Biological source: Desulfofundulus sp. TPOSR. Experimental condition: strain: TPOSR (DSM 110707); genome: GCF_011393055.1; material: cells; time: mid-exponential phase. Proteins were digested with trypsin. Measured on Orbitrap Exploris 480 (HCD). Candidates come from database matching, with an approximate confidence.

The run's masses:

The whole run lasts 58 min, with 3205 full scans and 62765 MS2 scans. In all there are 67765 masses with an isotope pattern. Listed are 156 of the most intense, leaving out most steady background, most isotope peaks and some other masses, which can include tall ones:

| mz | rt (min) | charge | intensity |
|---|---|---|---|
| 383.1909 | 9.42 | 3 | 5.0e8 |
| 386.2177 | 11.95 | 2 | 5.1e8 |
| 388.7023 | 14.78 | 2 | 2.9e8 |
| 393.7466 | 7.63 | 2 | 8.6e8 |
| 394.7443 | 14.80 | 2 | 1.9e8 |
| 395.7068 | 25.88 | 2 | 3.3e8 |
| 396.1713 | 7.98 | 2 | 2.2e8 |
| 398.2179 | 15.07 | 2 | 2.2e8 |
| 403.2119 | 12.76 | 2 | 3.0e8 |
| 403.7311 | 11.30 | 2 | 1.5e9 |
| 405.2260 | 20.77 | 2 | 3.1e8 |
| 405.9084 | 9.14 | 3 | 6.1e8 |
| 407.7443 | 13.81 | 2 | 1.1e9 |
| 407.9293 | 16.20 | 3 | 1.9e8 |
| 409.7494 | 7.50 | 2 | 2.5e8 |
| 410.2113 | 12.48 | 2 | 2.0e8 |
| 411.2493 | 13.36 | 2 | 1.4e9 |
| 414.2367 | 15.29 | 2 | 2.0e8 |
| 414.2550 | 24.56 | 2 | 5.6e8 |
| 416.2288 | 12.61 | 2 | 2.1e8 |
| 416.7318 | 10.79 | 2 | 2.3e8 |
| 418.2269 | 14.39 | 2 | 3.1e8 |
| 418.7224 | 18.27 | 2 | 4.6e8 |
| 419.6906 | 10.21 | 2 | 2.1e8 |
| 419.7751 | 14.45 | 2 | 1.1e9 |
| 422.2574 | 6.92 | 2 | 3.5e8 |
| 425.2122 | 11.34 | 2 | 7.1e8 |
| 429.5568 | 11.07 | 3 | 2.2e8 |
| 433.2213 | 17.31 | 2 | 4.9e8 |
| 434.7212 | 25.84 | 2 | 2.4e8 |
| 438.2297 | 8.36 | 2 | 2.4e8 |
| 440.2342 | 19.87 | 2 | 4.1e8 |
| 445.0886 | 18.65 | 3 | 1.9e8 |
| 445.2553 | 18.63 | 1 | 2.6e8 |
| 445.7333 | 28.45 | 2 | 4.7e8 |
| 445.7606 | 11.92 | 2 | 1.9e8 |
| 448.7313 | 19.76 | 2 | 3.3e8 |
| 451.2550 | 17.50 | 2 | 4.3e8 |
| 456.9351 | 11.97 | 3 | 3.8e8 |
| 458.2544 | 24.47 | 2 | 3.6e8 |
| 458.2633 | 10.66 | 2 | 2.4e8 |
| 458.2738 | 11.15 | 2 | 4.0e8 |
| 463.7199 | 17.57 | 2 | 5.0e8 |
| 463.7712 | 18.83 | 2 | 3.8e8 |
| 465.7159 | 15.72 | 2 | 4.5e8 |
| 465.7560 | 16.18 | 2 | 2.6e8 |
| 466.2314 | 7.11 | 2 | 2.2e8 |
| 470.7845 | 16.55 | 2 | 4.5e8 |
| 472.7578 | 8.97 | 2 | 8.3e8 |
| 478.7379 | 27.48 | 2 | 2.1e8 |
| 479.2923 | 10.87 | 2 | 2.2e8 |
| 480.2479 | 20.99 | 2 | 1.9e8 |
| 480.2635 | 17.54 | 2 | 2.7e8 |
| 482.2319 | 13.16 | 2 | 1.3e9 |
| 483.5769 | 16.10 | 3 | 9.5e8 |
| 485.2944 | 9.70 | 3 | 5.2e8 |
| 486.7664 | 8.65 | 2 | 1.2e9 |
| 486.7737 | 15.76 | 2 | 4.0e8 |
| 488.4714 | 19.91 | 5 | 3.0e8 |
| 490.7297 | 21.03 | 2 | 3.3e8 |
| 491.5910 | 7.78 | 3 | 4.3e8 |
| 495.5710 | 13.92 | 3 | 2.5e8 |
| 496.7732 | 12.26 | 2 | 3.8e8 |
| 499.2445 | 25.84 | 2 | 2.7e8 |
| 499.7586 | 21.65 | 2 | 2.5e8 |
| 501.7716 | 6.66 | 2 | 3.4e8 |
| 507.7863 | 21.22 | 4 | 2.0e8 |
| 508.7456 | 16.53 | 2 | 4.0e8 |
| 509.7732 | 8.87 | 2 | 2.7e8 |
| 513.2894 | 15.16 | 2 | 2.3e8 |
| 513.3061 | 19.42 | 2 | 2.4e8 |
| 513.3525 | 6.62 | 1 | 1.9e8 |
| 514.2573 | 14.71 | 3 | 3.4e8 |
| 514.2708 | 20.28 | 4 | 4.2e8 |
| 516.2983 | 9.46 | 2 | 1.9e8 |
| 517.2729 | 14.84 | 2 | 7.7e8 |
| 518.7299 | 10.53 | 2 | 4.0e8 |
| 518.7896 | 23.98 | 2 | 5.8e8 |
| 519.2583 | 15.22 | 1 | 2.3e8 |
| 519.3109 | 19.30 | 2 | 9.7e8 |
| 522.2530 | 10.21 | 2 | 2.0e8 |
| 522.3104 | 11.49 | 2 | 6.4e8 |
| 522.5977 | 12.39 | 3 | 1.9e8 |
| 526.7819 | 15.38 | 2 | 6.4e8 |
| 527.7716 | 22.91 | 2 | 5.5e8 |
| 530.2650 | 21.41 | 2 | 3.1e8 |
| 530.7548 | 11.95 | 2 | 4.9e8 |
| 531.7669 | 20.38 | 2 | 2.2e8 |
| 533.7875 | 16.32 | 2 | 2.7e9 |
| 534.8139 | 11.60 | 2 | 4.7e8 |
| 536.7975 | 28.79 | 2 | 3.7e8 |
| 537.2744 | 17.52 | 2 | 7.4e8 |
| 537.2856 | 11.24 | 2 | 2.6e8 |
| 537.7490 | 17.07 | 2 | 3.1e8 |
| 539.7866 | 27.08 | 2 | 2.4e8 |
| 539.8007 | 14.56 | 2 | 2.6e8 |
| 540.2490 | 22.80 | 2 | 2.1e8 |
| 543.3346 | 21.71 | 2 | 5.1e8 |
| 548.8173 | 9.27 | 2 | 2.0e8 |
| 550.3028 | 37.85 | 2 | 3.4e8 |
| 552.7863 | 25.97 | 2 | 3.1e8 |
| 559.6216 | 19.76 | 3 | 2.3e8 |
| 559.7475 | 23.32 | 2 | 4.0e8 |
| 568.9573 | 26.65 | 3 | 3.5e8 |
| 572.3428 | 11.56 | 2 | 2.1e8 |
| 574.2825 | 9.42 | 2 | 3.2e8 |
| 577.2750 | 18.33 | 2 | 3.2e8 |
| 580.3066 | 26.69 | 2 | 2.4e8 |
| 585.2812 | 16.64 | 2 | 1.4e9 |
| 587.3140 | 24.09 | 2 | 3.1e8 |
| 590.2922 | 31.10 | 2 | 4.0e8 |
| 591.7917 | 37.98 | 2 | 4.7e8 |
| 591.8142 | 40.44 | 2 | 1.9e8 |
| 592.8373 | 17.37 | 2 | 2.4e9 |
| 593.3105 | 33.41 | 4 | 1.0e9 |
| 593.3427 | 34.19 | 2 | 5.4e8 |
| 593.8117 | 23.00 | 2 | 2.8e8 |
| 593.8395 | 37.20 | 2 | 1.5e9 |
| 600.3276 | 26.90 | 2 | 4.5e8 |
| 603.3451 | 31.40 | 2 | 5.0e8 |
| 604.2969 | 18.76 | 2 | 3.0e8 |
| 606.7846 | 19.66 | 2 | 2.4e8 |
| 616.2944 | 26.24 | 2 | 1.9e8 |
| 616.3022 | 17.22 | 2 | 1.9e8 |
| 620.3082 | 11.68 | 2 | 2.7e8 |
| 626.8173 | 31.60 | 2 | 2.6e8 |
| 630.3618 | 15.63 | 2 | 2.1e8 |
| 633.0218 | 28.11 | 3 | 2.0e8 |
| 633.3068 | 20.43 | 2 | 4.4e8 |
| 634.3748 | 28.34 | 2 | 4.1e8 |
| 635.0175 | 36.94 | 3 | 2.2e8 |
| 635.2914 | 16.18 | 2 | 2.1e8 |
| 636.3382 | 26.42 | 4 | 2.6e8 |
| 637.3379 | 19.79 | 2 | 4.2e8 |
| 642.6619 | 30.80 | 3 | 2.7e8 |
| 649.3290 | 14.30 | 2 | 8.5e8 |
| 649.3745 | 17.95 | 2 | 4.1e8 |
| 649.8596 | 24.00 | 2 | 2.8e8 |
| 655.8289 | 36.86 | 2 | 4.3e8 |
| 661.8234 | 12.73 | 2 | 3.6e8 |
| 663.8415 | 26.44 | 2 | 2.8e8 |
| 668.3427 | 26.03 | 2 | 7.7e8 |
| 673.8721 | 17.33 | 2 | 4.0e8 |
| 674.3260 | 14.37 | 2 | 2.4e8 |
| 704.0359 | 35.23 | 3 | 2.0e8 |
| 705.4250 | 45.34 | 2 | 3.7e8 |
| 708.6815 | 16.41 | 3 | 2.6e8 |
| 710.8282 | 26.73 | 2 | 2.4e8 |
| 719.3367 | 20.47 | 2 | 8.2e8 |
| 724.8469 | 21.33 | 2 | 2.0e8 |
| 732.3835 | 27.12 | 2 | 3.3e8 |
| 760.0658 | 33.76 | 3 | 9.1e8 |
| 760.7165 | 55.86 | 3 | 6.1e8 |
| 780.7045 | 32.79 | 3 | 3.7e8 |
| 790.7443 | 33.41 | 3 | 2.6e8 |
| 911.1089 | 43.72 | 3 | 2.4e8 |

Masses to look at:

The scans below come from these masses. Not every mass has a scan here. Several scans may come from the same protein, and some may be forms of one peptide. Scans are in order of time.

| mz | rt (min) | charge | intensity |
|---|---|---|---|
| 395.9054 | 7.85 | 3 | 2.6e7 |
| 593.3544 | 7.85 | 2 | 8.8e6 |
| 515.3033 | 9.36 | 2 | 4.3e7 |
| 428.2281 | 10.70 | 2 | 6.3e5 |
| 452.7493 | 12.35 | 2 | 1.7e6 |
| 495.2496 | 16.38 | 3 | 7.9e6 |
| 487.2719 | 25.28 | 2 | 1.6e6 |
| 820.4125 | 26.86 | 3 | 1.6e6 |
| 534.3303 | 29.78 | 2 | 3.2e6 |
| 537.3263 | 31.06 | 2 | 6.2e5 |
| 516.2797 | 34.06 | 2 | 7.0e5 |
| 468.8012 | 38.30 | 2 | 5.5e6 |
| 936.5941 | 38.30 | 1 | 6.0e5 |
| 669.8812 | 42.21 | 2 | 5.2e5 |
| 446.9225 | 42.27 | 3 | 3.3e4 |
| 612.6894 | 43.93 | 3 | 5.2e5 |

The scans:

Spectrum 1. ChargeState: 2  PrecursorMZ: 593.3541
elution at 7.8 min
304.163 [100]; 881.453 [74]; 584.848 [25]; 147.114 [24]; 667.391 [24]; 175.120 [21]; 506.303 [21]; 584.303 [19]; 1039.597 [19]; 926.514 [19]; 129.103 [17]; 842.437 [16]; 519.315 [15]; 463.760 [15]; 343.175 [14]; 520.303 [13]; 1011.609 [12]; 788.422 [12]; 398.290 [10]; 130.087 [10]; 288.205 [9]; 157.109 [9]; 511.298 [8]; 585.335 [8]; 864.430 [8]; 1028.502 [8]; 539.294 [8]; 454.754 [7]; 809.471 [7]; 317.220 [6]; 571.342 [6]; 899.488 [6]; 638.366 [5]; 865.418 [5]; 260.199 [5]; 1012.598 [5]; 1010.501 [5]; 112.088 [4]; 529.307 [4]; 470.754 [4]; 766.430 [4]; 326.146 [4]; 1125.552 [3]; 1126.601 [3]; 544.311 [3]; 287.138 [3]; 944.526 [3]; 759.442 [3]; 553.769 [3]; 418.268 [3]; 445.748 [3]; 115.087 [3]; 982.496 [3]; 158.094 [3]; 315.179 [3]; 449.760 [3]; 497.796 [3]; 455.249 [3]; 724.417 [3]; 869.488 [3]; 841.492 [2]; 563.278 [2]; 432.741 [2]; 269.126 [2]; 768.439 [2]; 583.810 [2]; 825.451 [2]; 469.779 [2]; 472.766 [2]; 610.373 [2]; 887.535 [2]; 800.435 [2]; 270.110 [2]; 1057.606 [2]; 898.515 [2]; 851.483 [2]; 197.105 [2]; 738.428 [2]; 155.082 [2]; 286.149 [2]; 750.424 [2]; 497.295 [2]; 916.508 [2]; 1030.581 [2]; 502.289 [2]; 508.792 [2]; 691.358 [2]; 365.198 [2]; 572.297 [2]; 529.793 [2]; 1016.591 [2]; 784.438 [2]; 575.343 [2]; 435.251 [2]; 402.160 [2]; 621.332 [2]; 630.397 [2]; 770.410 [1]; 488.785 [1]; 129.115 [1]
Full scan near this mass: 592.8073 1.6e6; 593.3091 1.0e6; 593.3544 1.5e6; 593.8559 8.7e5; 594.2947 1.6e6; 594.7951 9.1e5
Labelled peaks:
* 112.088 = Imm-R-NH3
* 129.103 = y1-H2O
* 129.115 = a1
* 130.087 = y1-NH3
* 147.114 = y1
* 260.199 = y2
* 270.110 = PGD internal
* 317.220 = y3
* 398.290 = b3
* 418.268 = y4
* 435.251 = b8^2
* 449.760 = y9-H2O^2
* 454.754 = b9-H2O^2
* 455.249 = b9-NH3^2
* 463.760 = b9^2
* 502.289 = y5-NH3
* 506.303 = y10-H2O^2
* 511.298 = b10-H2O^2
* 519.315 = y5
* 520.303 = b10^2
* 584.848 = precursor-NH3^2
* 667.391 = b6
* 691.358 = y7
* 750.424 = b7-H2O
* 768.439 = b7
* 770.410 = y8-H2O
* 788.422 = y8
* 841.492 = a8
* 851.483 = b8-H2O
* 869.488 = b8
* 898.515 = y9-H2O
* 899.488 = y9-NH3
* 916.508 = y9
* 926.514 = b9
* 1039.597 = b10
Suggested sequence: RLKPGDTTGIK (almost certain, 99%)
From: DRTGG domain-containing protein (SAMN02745219_01242, A0A1M6EMC6, Desulfofundulus thermosubterraneus)

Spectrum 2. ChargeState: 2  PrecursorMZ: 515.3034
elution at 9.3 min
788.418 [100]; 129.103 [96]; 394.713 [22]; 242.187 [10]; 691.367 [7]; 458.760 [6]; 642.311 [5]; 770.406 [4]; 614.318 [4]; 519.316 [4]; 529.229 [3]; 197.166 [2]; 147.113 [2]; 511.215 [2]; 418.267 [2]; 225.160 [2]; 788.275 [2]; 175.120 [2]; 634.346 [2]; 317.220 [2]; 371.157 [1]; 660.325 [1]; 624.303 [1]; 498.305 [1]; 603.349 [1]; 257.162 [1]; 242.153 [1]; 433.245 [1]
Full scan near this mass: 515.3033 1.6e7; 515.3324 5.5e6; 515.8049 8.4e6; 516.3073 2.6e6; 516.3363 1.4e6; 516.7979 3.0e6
Against scan 1, the neutral mass is about 156.10 Da lighter. Recurring here: that scan's y1, y3, y4, y5, y7 and y8. Shifted by that mass: scan 1's b3 to 242.187 (b2 here), b9 to 770.406 (b8 here).
Labelled peaks:
* 129.103 = y1-H2O
* 147.113 = y1
* 225.160 = b2-NH3
* 242.187 = b2
* 317.220 = y3
* 371.157 = PGDT internal
* 394.713 = y8^2
* 418.267 = y4
* 433.245 = b9-H2O^2
* 458.760 = y9^2
* 519.316 = y5
* 529.229 = PGDTTG internal
* 634.346 = y6
* 691.367 = y7
* 770.406 = b8
* 788.418 = y8
Suggested sequence: LKPGDTTGIK (almost certain, 99%)
From: DRTGG domain-containing protein (SAMN02745219_01242, A0A1M6EMC6, Desulfofundulus thermosubterraneus)

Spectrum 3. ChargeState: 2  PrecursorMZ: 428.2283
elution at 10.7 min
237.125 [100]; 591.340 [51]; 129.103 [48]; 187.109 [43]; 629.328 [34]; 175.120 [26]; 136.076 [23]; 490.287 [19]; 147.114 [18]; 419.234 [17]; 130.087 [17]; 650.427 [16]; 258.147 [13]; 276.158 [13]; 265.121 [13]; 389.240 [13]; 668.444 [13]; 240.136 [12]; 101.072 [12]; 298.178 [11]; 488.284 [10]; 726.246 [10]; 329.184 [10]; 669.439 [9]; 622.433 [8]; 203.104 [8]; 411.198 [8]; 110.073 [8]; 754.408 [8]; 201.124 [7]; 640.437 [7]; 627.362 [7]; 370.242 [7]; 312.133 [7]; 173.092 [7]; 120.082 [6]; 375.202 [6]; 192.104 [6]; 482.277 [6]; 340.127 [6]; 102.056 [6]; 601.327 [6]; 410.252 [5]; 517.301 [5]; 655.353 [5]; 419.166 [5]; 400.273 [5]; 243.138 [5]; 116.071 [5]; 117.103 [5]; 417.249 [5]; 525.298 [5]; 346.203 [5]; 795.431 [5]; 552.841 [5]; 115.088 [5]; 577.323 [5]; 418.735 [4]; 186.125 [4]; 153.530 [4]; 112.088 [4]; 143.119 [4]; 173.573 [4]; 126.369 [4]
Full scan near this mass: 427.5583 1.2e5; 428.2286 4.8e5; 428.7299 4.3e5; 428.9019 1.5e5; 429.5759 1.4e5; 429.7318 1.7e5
Labelled peaks:
* 102.056 = Imm-E
* 129.103 = y1-H2O
* 130.087 = y1-NH3
* 136.076 = Imm-Y
* 147.114 = y1
* 237.125 = a2
* 258.147 = y2-H2O
* 265.121 = b2
* 276.158 = y2
* 389.240 = y3
* 490.287 = y4
* 591.340 = y5
* 754.408 = y6
Suggested sequence: TYTTIEK (almost certain, 99%)
From: DRTGG domain-containing protein (SAMN02745219_01242, A0A1M6EMC6, Desulfofundulus thermosubterraneus)

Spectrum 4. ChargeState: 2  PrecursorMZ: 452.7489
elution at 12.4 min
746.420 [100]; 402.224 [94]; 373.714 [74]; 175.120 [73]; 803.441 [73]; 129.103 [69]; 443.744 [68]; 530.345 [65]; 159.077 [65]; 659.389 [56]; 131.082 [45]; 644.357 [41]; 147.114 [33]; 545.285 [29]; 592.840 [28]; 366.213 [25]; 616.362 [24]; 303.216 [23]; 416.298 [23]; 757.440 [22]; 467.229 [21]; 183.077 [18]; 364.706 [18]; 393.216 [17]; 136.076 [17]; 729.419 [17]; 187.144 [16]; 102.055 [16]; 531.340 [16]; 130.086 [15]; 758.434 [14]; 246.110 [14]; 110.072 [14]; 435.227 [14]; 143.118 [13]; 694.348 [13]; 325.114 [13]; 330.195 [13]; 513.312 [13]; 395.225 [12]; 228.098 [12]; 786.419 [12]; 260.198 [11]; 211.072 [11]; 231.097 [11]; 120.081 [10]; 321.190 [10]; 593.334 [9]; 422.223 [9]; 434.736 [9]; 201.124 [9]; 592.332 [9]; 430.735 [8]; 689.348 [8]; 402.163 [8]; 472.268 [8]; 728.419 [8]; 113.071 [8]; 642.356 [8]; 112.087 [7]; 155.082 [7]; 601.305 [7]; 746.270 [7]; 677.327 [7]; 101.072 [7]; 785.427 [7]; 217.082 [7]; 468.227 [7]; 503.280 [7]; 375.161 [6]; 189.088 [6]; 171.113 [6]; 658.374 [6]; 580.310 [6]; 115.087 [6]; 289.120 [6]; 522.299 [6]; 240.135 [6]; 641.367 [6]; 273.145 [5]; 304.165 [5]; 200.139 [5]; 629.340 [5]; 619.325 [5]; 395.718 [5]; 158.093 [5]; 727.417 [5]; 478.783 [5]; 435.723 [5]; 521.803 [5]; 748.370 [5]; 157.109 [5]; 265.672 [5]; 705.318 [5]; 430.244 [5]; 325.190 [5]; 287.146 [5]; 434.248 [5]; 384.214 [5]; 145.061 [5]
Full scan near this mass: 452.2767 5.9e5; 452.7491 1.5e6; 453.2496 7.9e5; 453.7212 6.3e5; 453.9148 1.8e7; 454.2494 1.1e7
Labelled peaks:
* 102.055 = Imm-E
* 112.087 = Imm-R-NH3
* 131.082 = a2
* 145.061 = GS internal
* 157.109 = y1-H2O
* 158.093 = y1-NH3
* 159.077 = b2
* 175.120 = y1
* 189.088 = SE-CO internal
* 217.082 = SE internal
* 228.098 = b3-H2O
* 246.110 = b3
* 265.672 = y4^2
* 303.216 = y2
* 321.190 = y5-H2O^2
* 330.195 = y5^2
* 364.706 = y6-H2O^2
* 373.714 = y6^2
* 393.216 = y7-H2O^2
* 402.224 = y7^2
* 416.298 = y3
* 443.744 = precursor-H2O^2
* 513.312 = y4-NH3
* 530.345 = y4
* 642.356 = y5-NH3
* 659.389 = y5
* 746.420 = y6
* 785.427 = y7-H2O
* 786.419 = y7-NH3
* 803.441 = y7
Suggested sequence: TGSENLKR (almost certain, 99%)
From: DRTGG domain-containing protein (SAMN02745219_01242, A0A1M6EMC6, Desulfofundulus thermosubterraneus)

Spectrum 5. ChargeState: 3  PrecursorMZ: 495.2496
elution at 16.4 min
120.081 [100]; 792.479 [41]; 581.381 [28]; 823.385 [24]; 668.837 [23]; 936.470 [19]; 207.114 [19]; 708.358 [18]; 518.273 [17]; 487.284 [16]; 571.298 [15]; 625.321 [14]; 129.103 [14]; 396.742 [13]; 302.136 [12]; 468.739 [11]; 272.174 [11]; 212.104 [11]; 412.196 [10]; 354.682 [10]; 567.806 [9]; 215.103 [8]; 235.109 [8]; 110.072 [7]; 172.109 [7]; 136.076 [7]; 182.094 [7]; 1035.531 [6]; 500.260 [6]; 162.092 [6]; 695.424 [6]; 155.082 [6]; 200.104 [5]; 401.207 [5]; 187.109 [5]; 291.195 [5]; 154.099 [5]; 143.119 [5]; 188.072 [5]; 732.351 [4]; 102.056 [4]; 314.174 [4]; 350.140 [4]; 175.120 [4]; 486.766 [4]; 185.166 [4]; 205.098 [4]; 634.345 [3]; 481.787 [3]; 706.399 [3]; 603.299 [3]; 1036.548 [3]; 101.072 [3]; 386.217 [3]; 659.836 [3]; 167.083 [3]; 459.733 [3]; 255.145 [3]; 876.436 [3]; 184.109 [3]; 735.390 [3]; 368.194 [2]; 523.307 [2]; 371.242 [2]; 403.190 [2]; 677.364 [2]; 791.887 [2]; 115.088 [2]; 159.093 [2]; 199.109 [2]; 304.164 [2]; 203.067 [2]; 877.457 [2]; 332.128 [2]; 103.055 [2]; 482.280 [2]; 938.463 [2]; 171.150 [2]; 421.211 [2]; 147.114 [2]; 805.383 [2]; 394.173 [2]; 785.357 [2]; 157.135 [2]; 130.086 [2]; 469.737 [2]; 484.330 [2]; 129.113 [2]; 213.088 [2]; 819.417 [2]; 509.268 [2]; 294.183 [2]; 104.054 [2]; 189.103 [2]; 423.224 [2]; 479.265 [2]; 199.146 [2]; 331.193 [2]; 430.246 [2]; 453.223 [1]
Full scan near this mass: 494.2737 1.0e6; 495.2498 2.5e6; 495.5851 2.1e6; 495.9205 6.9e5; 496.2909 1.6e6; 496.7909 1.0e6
Labelled peaks:
* 110.072 = Imm-H
* 120.081 = Imm-F
* 129.113 = Imm-R
* 171.150 = VV-CO internal
* 175.120 = y1
* 184.109 = NP-CO internal
* 187.109 = DV-CO internal
* 199.146 = VV internal
* 203.067 = SD internal
* 207.114 = a2
* 212.104 = NP internal
* 215.103 = DV internal
* 235.109 = b2
* 255.145 = y2-NH3
* 272.174 = y2
* 302.136 = SDV internal
* 314.174 = DVV internal
* 332.128 = b3-H2O
* 350.140 = b3
* 354.682 = y6^2
* 386.217 = y3
* 401.207 = SDVV internal
* 403.190 = y7-H2O^2
* 412.196 = y7^2
* 459.733 = y8-H2O^2
* 468.739 = y8^2
* 500.260 = y4
* 509.268 = y9-H2O^2
* 518.273 = y9^2
* 567.806 = y10^2
* 571.298 = y5
* 625.321 = y11^2
* 659.836 = y12-H2O^2
* 668.837 = y12^2
* 708.358 = y6
* 823.385 = y7
* 936.470 = y8
* 1035.531 = y9
Suggested sequence: FSDVVIDHANNPR (almost certain, 99%)
From: Nitrogen fixation protein NifU (SAMN02745219_02249, A0A1M6I8N6, Desulfofundulus thermosubterraneus)

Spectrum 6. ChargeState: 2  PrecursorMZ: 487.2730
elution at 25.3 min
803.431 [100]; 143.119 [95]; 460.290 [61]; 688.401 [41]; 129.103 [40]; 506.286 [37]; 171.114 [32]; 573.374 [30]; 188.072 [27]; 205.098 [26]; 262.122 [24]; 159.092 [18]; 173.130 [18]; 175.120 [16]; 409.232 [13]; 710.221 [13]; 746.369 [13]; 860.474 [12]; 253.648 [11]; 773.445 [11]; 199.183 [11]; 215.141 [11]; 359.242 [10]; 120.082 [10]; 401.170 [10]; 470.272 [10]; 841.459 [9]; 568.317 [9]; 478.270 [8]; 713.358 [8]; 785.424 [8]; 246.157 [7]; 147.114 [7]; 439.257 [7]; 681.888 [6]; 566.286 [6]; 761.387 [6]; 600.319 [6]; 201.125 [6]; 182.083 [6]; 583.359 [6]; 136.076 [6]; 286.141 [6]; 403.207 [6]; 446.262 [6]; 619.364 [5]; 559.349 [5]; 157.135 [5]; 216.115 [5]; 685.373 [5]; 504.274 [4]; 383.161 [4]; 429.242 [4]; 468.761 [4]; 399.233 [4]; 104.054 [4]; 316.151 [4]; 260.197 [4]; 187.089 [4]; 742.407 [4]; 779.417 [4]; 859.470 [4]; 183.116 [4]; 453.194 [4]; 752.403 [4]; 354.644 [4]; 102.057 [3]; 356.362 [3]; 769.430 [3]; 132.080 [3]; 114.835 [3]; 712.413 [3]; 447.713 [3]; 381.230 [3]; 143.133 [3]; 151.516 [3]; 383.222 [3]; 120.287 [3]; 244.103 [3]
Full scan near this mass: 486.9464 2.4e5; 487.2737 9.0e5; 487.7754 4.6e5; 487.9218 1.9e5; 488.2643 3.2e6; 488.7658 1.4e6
Labelled peaks:
* 143.119 = a2
* 171.114 = b2
* 175.120 = y1
* 215.141 = IT internal
* 246.157 = y2
* 286.141 = b3
* 359.242 = y3
* 383.161 = b4-H2O
* 401.170 = b4
* 460.290 = y4
* 478.270 = precursor-H2O^2
* 573.374 = y5
* 688.401 = y6
* 785.424 = y7-H2O
* 803.431 = y7
Suggested sequence: GLDDITLAR (almost certain, 99%)
From: DRTGG domain-containing protein (SAMN02745219_01242, A0A1M6EMC6, Desulfofundulus thermosubterraneus)

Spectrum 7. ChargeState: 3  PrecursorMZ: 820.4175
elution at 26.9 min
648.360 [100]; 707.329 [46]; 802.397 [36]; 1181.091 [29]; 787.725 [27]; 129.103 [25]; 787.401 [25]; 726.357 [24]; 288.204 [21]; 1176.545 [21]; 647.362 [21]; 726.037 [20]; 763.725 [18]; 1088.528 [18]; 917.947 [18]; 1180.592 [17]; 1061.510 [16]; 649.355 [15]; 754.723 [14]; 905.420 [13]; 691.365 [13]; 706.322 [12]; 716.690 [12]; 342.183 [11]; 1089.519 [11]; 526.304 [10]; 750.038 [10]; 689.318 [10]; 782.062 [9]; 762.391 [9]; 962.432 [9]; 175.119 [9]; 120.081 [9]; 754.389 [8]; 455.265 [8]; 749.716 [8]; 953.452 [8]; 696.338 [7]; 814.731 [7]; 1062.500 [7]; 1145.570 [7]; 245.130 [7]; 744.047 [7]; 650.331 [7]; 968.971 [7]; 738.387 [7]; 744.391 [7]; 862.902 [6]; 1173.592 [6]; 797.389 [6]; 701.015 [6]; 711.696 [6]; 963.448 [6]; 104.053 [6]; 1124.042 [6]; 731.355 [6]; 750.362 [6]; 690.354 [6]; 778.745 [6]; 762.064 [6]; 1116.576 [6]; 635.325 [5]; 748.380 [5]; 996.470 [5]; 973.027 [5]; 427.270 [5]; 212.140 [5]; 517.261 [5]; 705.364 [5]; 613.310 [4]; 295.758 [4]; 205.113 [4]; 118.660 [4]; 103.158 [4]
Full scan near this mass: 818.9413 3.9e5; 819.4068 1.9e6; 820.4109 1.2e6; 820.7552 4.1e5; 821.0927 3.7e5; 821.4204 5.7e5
Labelled peaks: none made
Suggested sequence: unassigned

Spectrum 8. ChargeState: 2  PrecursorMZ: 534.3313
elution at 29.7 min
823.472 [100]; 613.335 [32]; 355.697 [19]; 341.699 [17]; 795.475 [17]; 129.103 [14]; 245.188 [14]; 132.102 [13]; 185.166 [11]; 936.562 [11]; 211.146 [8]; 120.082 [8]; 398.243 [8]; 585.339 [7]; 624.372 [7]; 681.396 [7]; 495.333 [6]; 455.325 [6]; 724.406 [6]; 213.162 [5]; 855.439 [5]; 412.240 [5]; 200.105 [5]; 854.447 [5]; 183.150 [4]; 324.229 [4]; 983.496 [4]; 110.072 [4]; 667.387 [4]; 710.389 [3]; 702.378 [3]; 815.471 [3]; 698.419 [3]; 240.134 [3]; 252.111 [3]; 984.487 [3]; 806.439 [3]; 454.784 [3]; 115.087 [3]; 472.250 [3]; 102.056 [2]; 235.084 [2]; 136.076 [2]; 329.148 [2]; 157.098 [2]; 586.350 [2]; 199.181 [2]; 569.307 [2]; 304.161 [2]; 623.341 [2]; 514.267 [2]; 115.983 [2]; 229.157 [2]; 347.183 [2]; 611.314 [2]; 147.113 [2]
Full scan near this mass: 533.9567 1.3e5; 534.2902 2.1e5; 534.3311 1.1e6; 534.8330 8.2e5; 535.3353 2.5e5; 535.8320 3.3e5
Labelled peaks:
* 102.056 = Imm-E
* 129.103 = GV-CO internal
* 132.102 = y1
* 157.098 = GV internal
* 183.150 = PL-CO internal
* 200.105 = b2
* 211.146 = PL internal
* 245.188 = y2
* 324.229 = PLI internal
* 329.148 = b3
* 347.183 = b7-NH3^2
* 355.697 = b7^2
* 412.240 = b8^2
* 455.325 = y4
* 514.267 = b5
* 585.339 = a6
* 613.335 = b6
* 710.389 = b7
* 795.475 = a8
* 806.439 = b8-NH3
* 823.472 = b8
* 936.562 = b9
Suggested sequence: AQEKGVPLIL (almost certain, 99%)
From: DRTGG domain-containing protein (SAMN02745219_01242, A0A1M6EMC6, Desulfofundulus thermosubterraneus)

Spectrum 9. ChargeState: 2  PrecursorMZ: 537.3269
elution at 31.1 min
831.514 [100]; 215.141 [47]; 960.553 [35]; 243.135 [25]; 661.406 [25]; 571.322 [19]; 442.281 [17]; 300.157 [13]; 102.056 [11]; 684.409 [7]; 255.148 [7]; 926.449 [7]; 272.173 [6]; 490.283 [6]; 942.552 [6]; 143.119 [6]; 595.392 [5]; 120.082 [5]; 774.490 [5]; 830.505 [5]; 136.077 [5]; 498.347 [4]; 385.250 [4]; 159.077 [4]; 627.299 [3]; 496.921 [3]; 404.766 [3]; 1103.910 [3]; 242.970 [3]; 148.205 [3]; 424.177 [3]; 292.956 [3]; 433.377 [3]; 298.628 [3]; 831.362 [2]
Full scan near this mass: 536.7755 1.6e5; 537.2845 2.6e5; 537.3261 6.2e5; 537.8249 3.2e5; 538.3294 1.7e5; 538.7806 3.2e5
Labelled peaks:
* 102.056 = Imm-E
* 136.077 = Imm-Y
* 215.141 = a2
* 243.135 = b2
* 300.157 = b3
* 490.283 = GIYR internal
* 498.347 = y4
* 661.406 = y5
* 774.490 = y6
* 831.514 = y7
* 942.552 = b8
* 960.553 = y8
Suggested sequence: IEGIYRPIL (almost certain, 99%)
From: DRTGG domain-containing protein (SAMN02745219_01242, A0A1M6EMC6, Desulfofundulus thermosubterraneus)

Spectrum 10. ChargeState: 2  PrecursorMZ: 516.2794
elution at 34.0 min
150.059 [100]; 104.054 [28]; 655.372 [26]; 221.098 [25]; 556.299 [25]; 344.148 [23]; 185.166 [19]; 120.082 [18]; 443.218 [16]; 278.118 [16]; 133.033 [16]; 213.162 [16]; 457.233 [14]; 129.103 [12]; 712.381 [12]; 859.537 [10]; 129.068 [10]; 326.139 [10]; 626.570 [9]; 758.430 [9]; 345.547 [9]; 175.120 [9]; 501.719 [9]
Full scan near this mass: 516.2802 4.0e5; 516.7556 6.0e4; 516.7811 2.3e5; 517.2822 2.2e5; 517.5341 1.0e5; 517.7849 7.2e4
Labelled peaks:
* 104.054 = Imm-M
* 129.068 = GA internal
* 150.059 = y1
* 185.166 = a2
* 213.162 = b2
* 221.098 = y2
* 278.118 = y3
* 326.139 = VED-H2O internal
* 344.148 = VED internal
* 443.218 = VEDV internal
* 457.233 = b4
* 556.299 = b5
* 655.372 = b6
Suggested sequence: LVEDVVVGAM (almost certain, 99%)
From: DRTGG domain-containing protein (SAMN02745219_01242, A0A1M6EMC6, Desulfofundulus thermosubterraneus)

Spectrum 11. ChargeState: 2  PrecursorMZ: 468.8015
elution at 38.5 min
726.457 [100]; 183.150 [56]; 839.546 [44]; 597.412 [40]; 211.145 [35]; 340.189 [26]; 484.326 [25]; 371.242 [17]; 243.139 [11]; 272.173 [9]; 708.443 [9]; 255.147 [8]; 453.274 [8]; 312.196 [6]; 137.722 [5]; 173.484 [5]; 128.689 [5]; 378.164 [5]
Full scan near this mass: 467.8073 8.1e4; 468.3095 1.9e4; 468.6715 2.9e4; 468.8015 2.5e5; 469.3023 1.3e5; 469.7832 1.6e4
Labelled peaks:
* 183.150 = a2
* 211.145 = b2
* 255.147 = y2-NH3
* 272.173 = y2
* 312.196 = a3
* 340.189 = b3
* 371.242 = y3
* 453.274 = b4
* 484.326 = y4
* 597.412 = y5
* 708.443 = y6-H2O
* 726.457 = y6
* 839.546 = y7
Suggested sequence: PLELIVPR (almost certain, 99%)
From: DRTGG domain-containing protein (SAMN02745219_01242, A0A1M6EMC6, Desulfofundulus thermosubterraneus)

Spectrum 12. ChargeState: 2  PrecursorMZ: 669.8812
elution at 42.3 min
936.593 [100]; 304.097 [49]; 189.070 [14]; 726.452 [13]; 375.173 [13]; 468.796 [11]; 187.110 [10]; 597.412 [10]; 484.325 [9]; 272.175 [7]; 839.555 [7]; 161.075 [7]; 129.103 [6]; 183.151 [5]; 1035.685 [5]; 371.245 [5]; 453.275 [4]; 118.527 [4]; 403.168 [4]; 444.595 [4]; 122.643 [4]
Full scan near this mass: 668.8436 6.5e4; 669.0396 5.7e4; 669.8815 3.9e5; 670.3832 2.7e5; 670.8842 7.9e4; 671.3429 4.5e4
Against scan 11, this peptide measures about 402.16 Da heavier. Shared peaks include scan 11's y2, y3, y4, y5, y6 and y7.
Labelled peaks:
* 161.075 = a2
* 189.070 = b2
* 272.175 = y2
* 304.097 = b3
* 371.245 = y3
* 375.173 = a4
* 403.168 = b4
* 453.275 = PLEL internal
* 468.796 = y8^2
* 484.325 = y4
* 597.412 = y5
* 726.452 = y6
* 839.555 = y7
* 936.593 = y8
Suggested sequence: GMDVPLELIVPR (almost certain, 99%)
From: DRTGG domain-containing protein (SAMN02745219_01242, A0A1M6EMC6, Desulfofundulus thermosubterraneus)

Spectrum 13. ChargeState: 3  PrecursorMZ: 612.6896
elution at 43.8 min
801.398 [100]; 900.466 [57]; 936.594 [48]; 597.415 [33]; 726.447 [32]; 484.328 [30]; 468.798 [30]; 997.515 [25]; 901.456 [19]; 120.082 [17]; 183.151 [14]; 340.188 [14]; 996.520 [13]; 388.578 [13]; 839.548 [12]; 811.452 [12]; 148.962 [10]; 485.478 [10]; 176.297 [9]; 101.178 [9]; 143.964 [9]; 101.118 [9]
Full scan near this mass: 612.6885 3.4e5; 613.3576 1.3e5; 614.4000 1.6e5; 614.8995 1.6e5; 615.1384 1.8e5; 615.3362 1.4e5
Relative to scan 12, the neutral mass is about 497.30 Da heavier. Shared peaks include that scan's y4, y5, y6, y7, y8 and y8^2. Moved by the same mass: scan 12's b3 to 801.398 (b7 here), b4 to 900.466 (b8 here).
Labelled peaks:
* 340.188 = PLE internal
* 468.798 = y8^2
* 484.328 = y4
* 597.415 = y5
* 726.447 = y6
* 801.398 = b7
* 839.548 = y7
* 900.466 = b8
* 936.594 = y8
* 997.515 = b9
Suggested sequence: REVLGMDVPLELIVPR (highly likely, 90%)
From: DRTGG domain-containing protein (SAMN02745219_01242, A0A1M6EMC6, Desulfofundulus thermosubterraneus)

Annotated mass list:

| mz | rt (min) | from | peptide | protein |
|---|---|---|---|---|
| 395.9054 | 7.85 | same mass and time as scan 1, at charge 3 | RLKPGDTTGIK | DRTGG domain-containing protein (A0A1M6EMC6) |
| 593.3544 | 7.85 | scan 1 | RLKPGDTTGIK | DRTGG domain-containing protein (A0A1M6EMC6) |
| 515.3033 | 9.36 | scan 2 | LKPGDTTGIK | DRTGG domain-containing protein (A0A1M6EMC6) |
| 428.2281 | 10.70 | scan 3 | TYTTIEK | DRTGG domain-containing protein (A0A1M6EMC6) |
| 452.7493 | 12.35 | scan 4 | TGSENLKR | DRTGG domain-containing protein (A0A1M6EMC6) |
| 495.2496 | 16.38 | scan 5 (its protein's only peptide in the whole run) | FSDVVIDHANNPR | Nitrogen fixation protein NifU (A0A1M6I8N6) (rests on one peptide) |
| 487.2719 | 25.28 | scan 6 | GLDDITLAR | DRTGG domain-containing protein (A0A1M6EMC6) |
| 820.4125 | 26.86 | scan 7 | unknown | - |
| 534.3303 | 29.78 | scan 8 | AQEKGVPLIL | DRTGG domain-containing protein (A0A1M6EMC6) |
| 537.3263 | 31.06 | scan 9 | IEGIYRPIL | DRTGG domain-containing protein (A0A1M6EMC6) |
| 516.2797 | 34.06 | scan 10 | LVEDVVVGAM | DRTGG domain-containing protein (A0A1M6EMC6) |
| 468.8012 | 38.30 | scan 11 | PLELIVPR | DRTGG domain-containing protein (A0A1M6EMC6) |
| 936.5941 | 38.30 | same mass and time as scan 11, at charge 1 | PLELIVPR | DRTGG domain-containing protein (A0A1M6EMC6) |
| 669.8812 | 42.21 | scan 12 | GMDVPLELIVPR | DRTGG domain-containing protein (A0A1M6EMC6) |
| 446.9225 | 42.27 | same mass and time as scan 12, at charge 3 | GMDVPLELIVPR | DRTGG domain-containing protein (A0A1M6EMC6) |
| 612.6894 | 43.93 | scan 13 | REVLGMDVPLELIVPR | DRTGG domain-containing protein (A0A1M6EMC6) |

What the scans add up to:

- Scans 1, 2, 3, 4, 6, 8, 9, 10, 11, 12 and 13: 11 peptides of DRTGG domain-containing protein (SAMN02745219_01242, A0A1M6EMC6, Desulfofundulus thermosubterraneus). These scans cover residues 56-71, 119-127, 178-186, 221-238, 292-301, 306-312 and 319-329 of its 349 residues.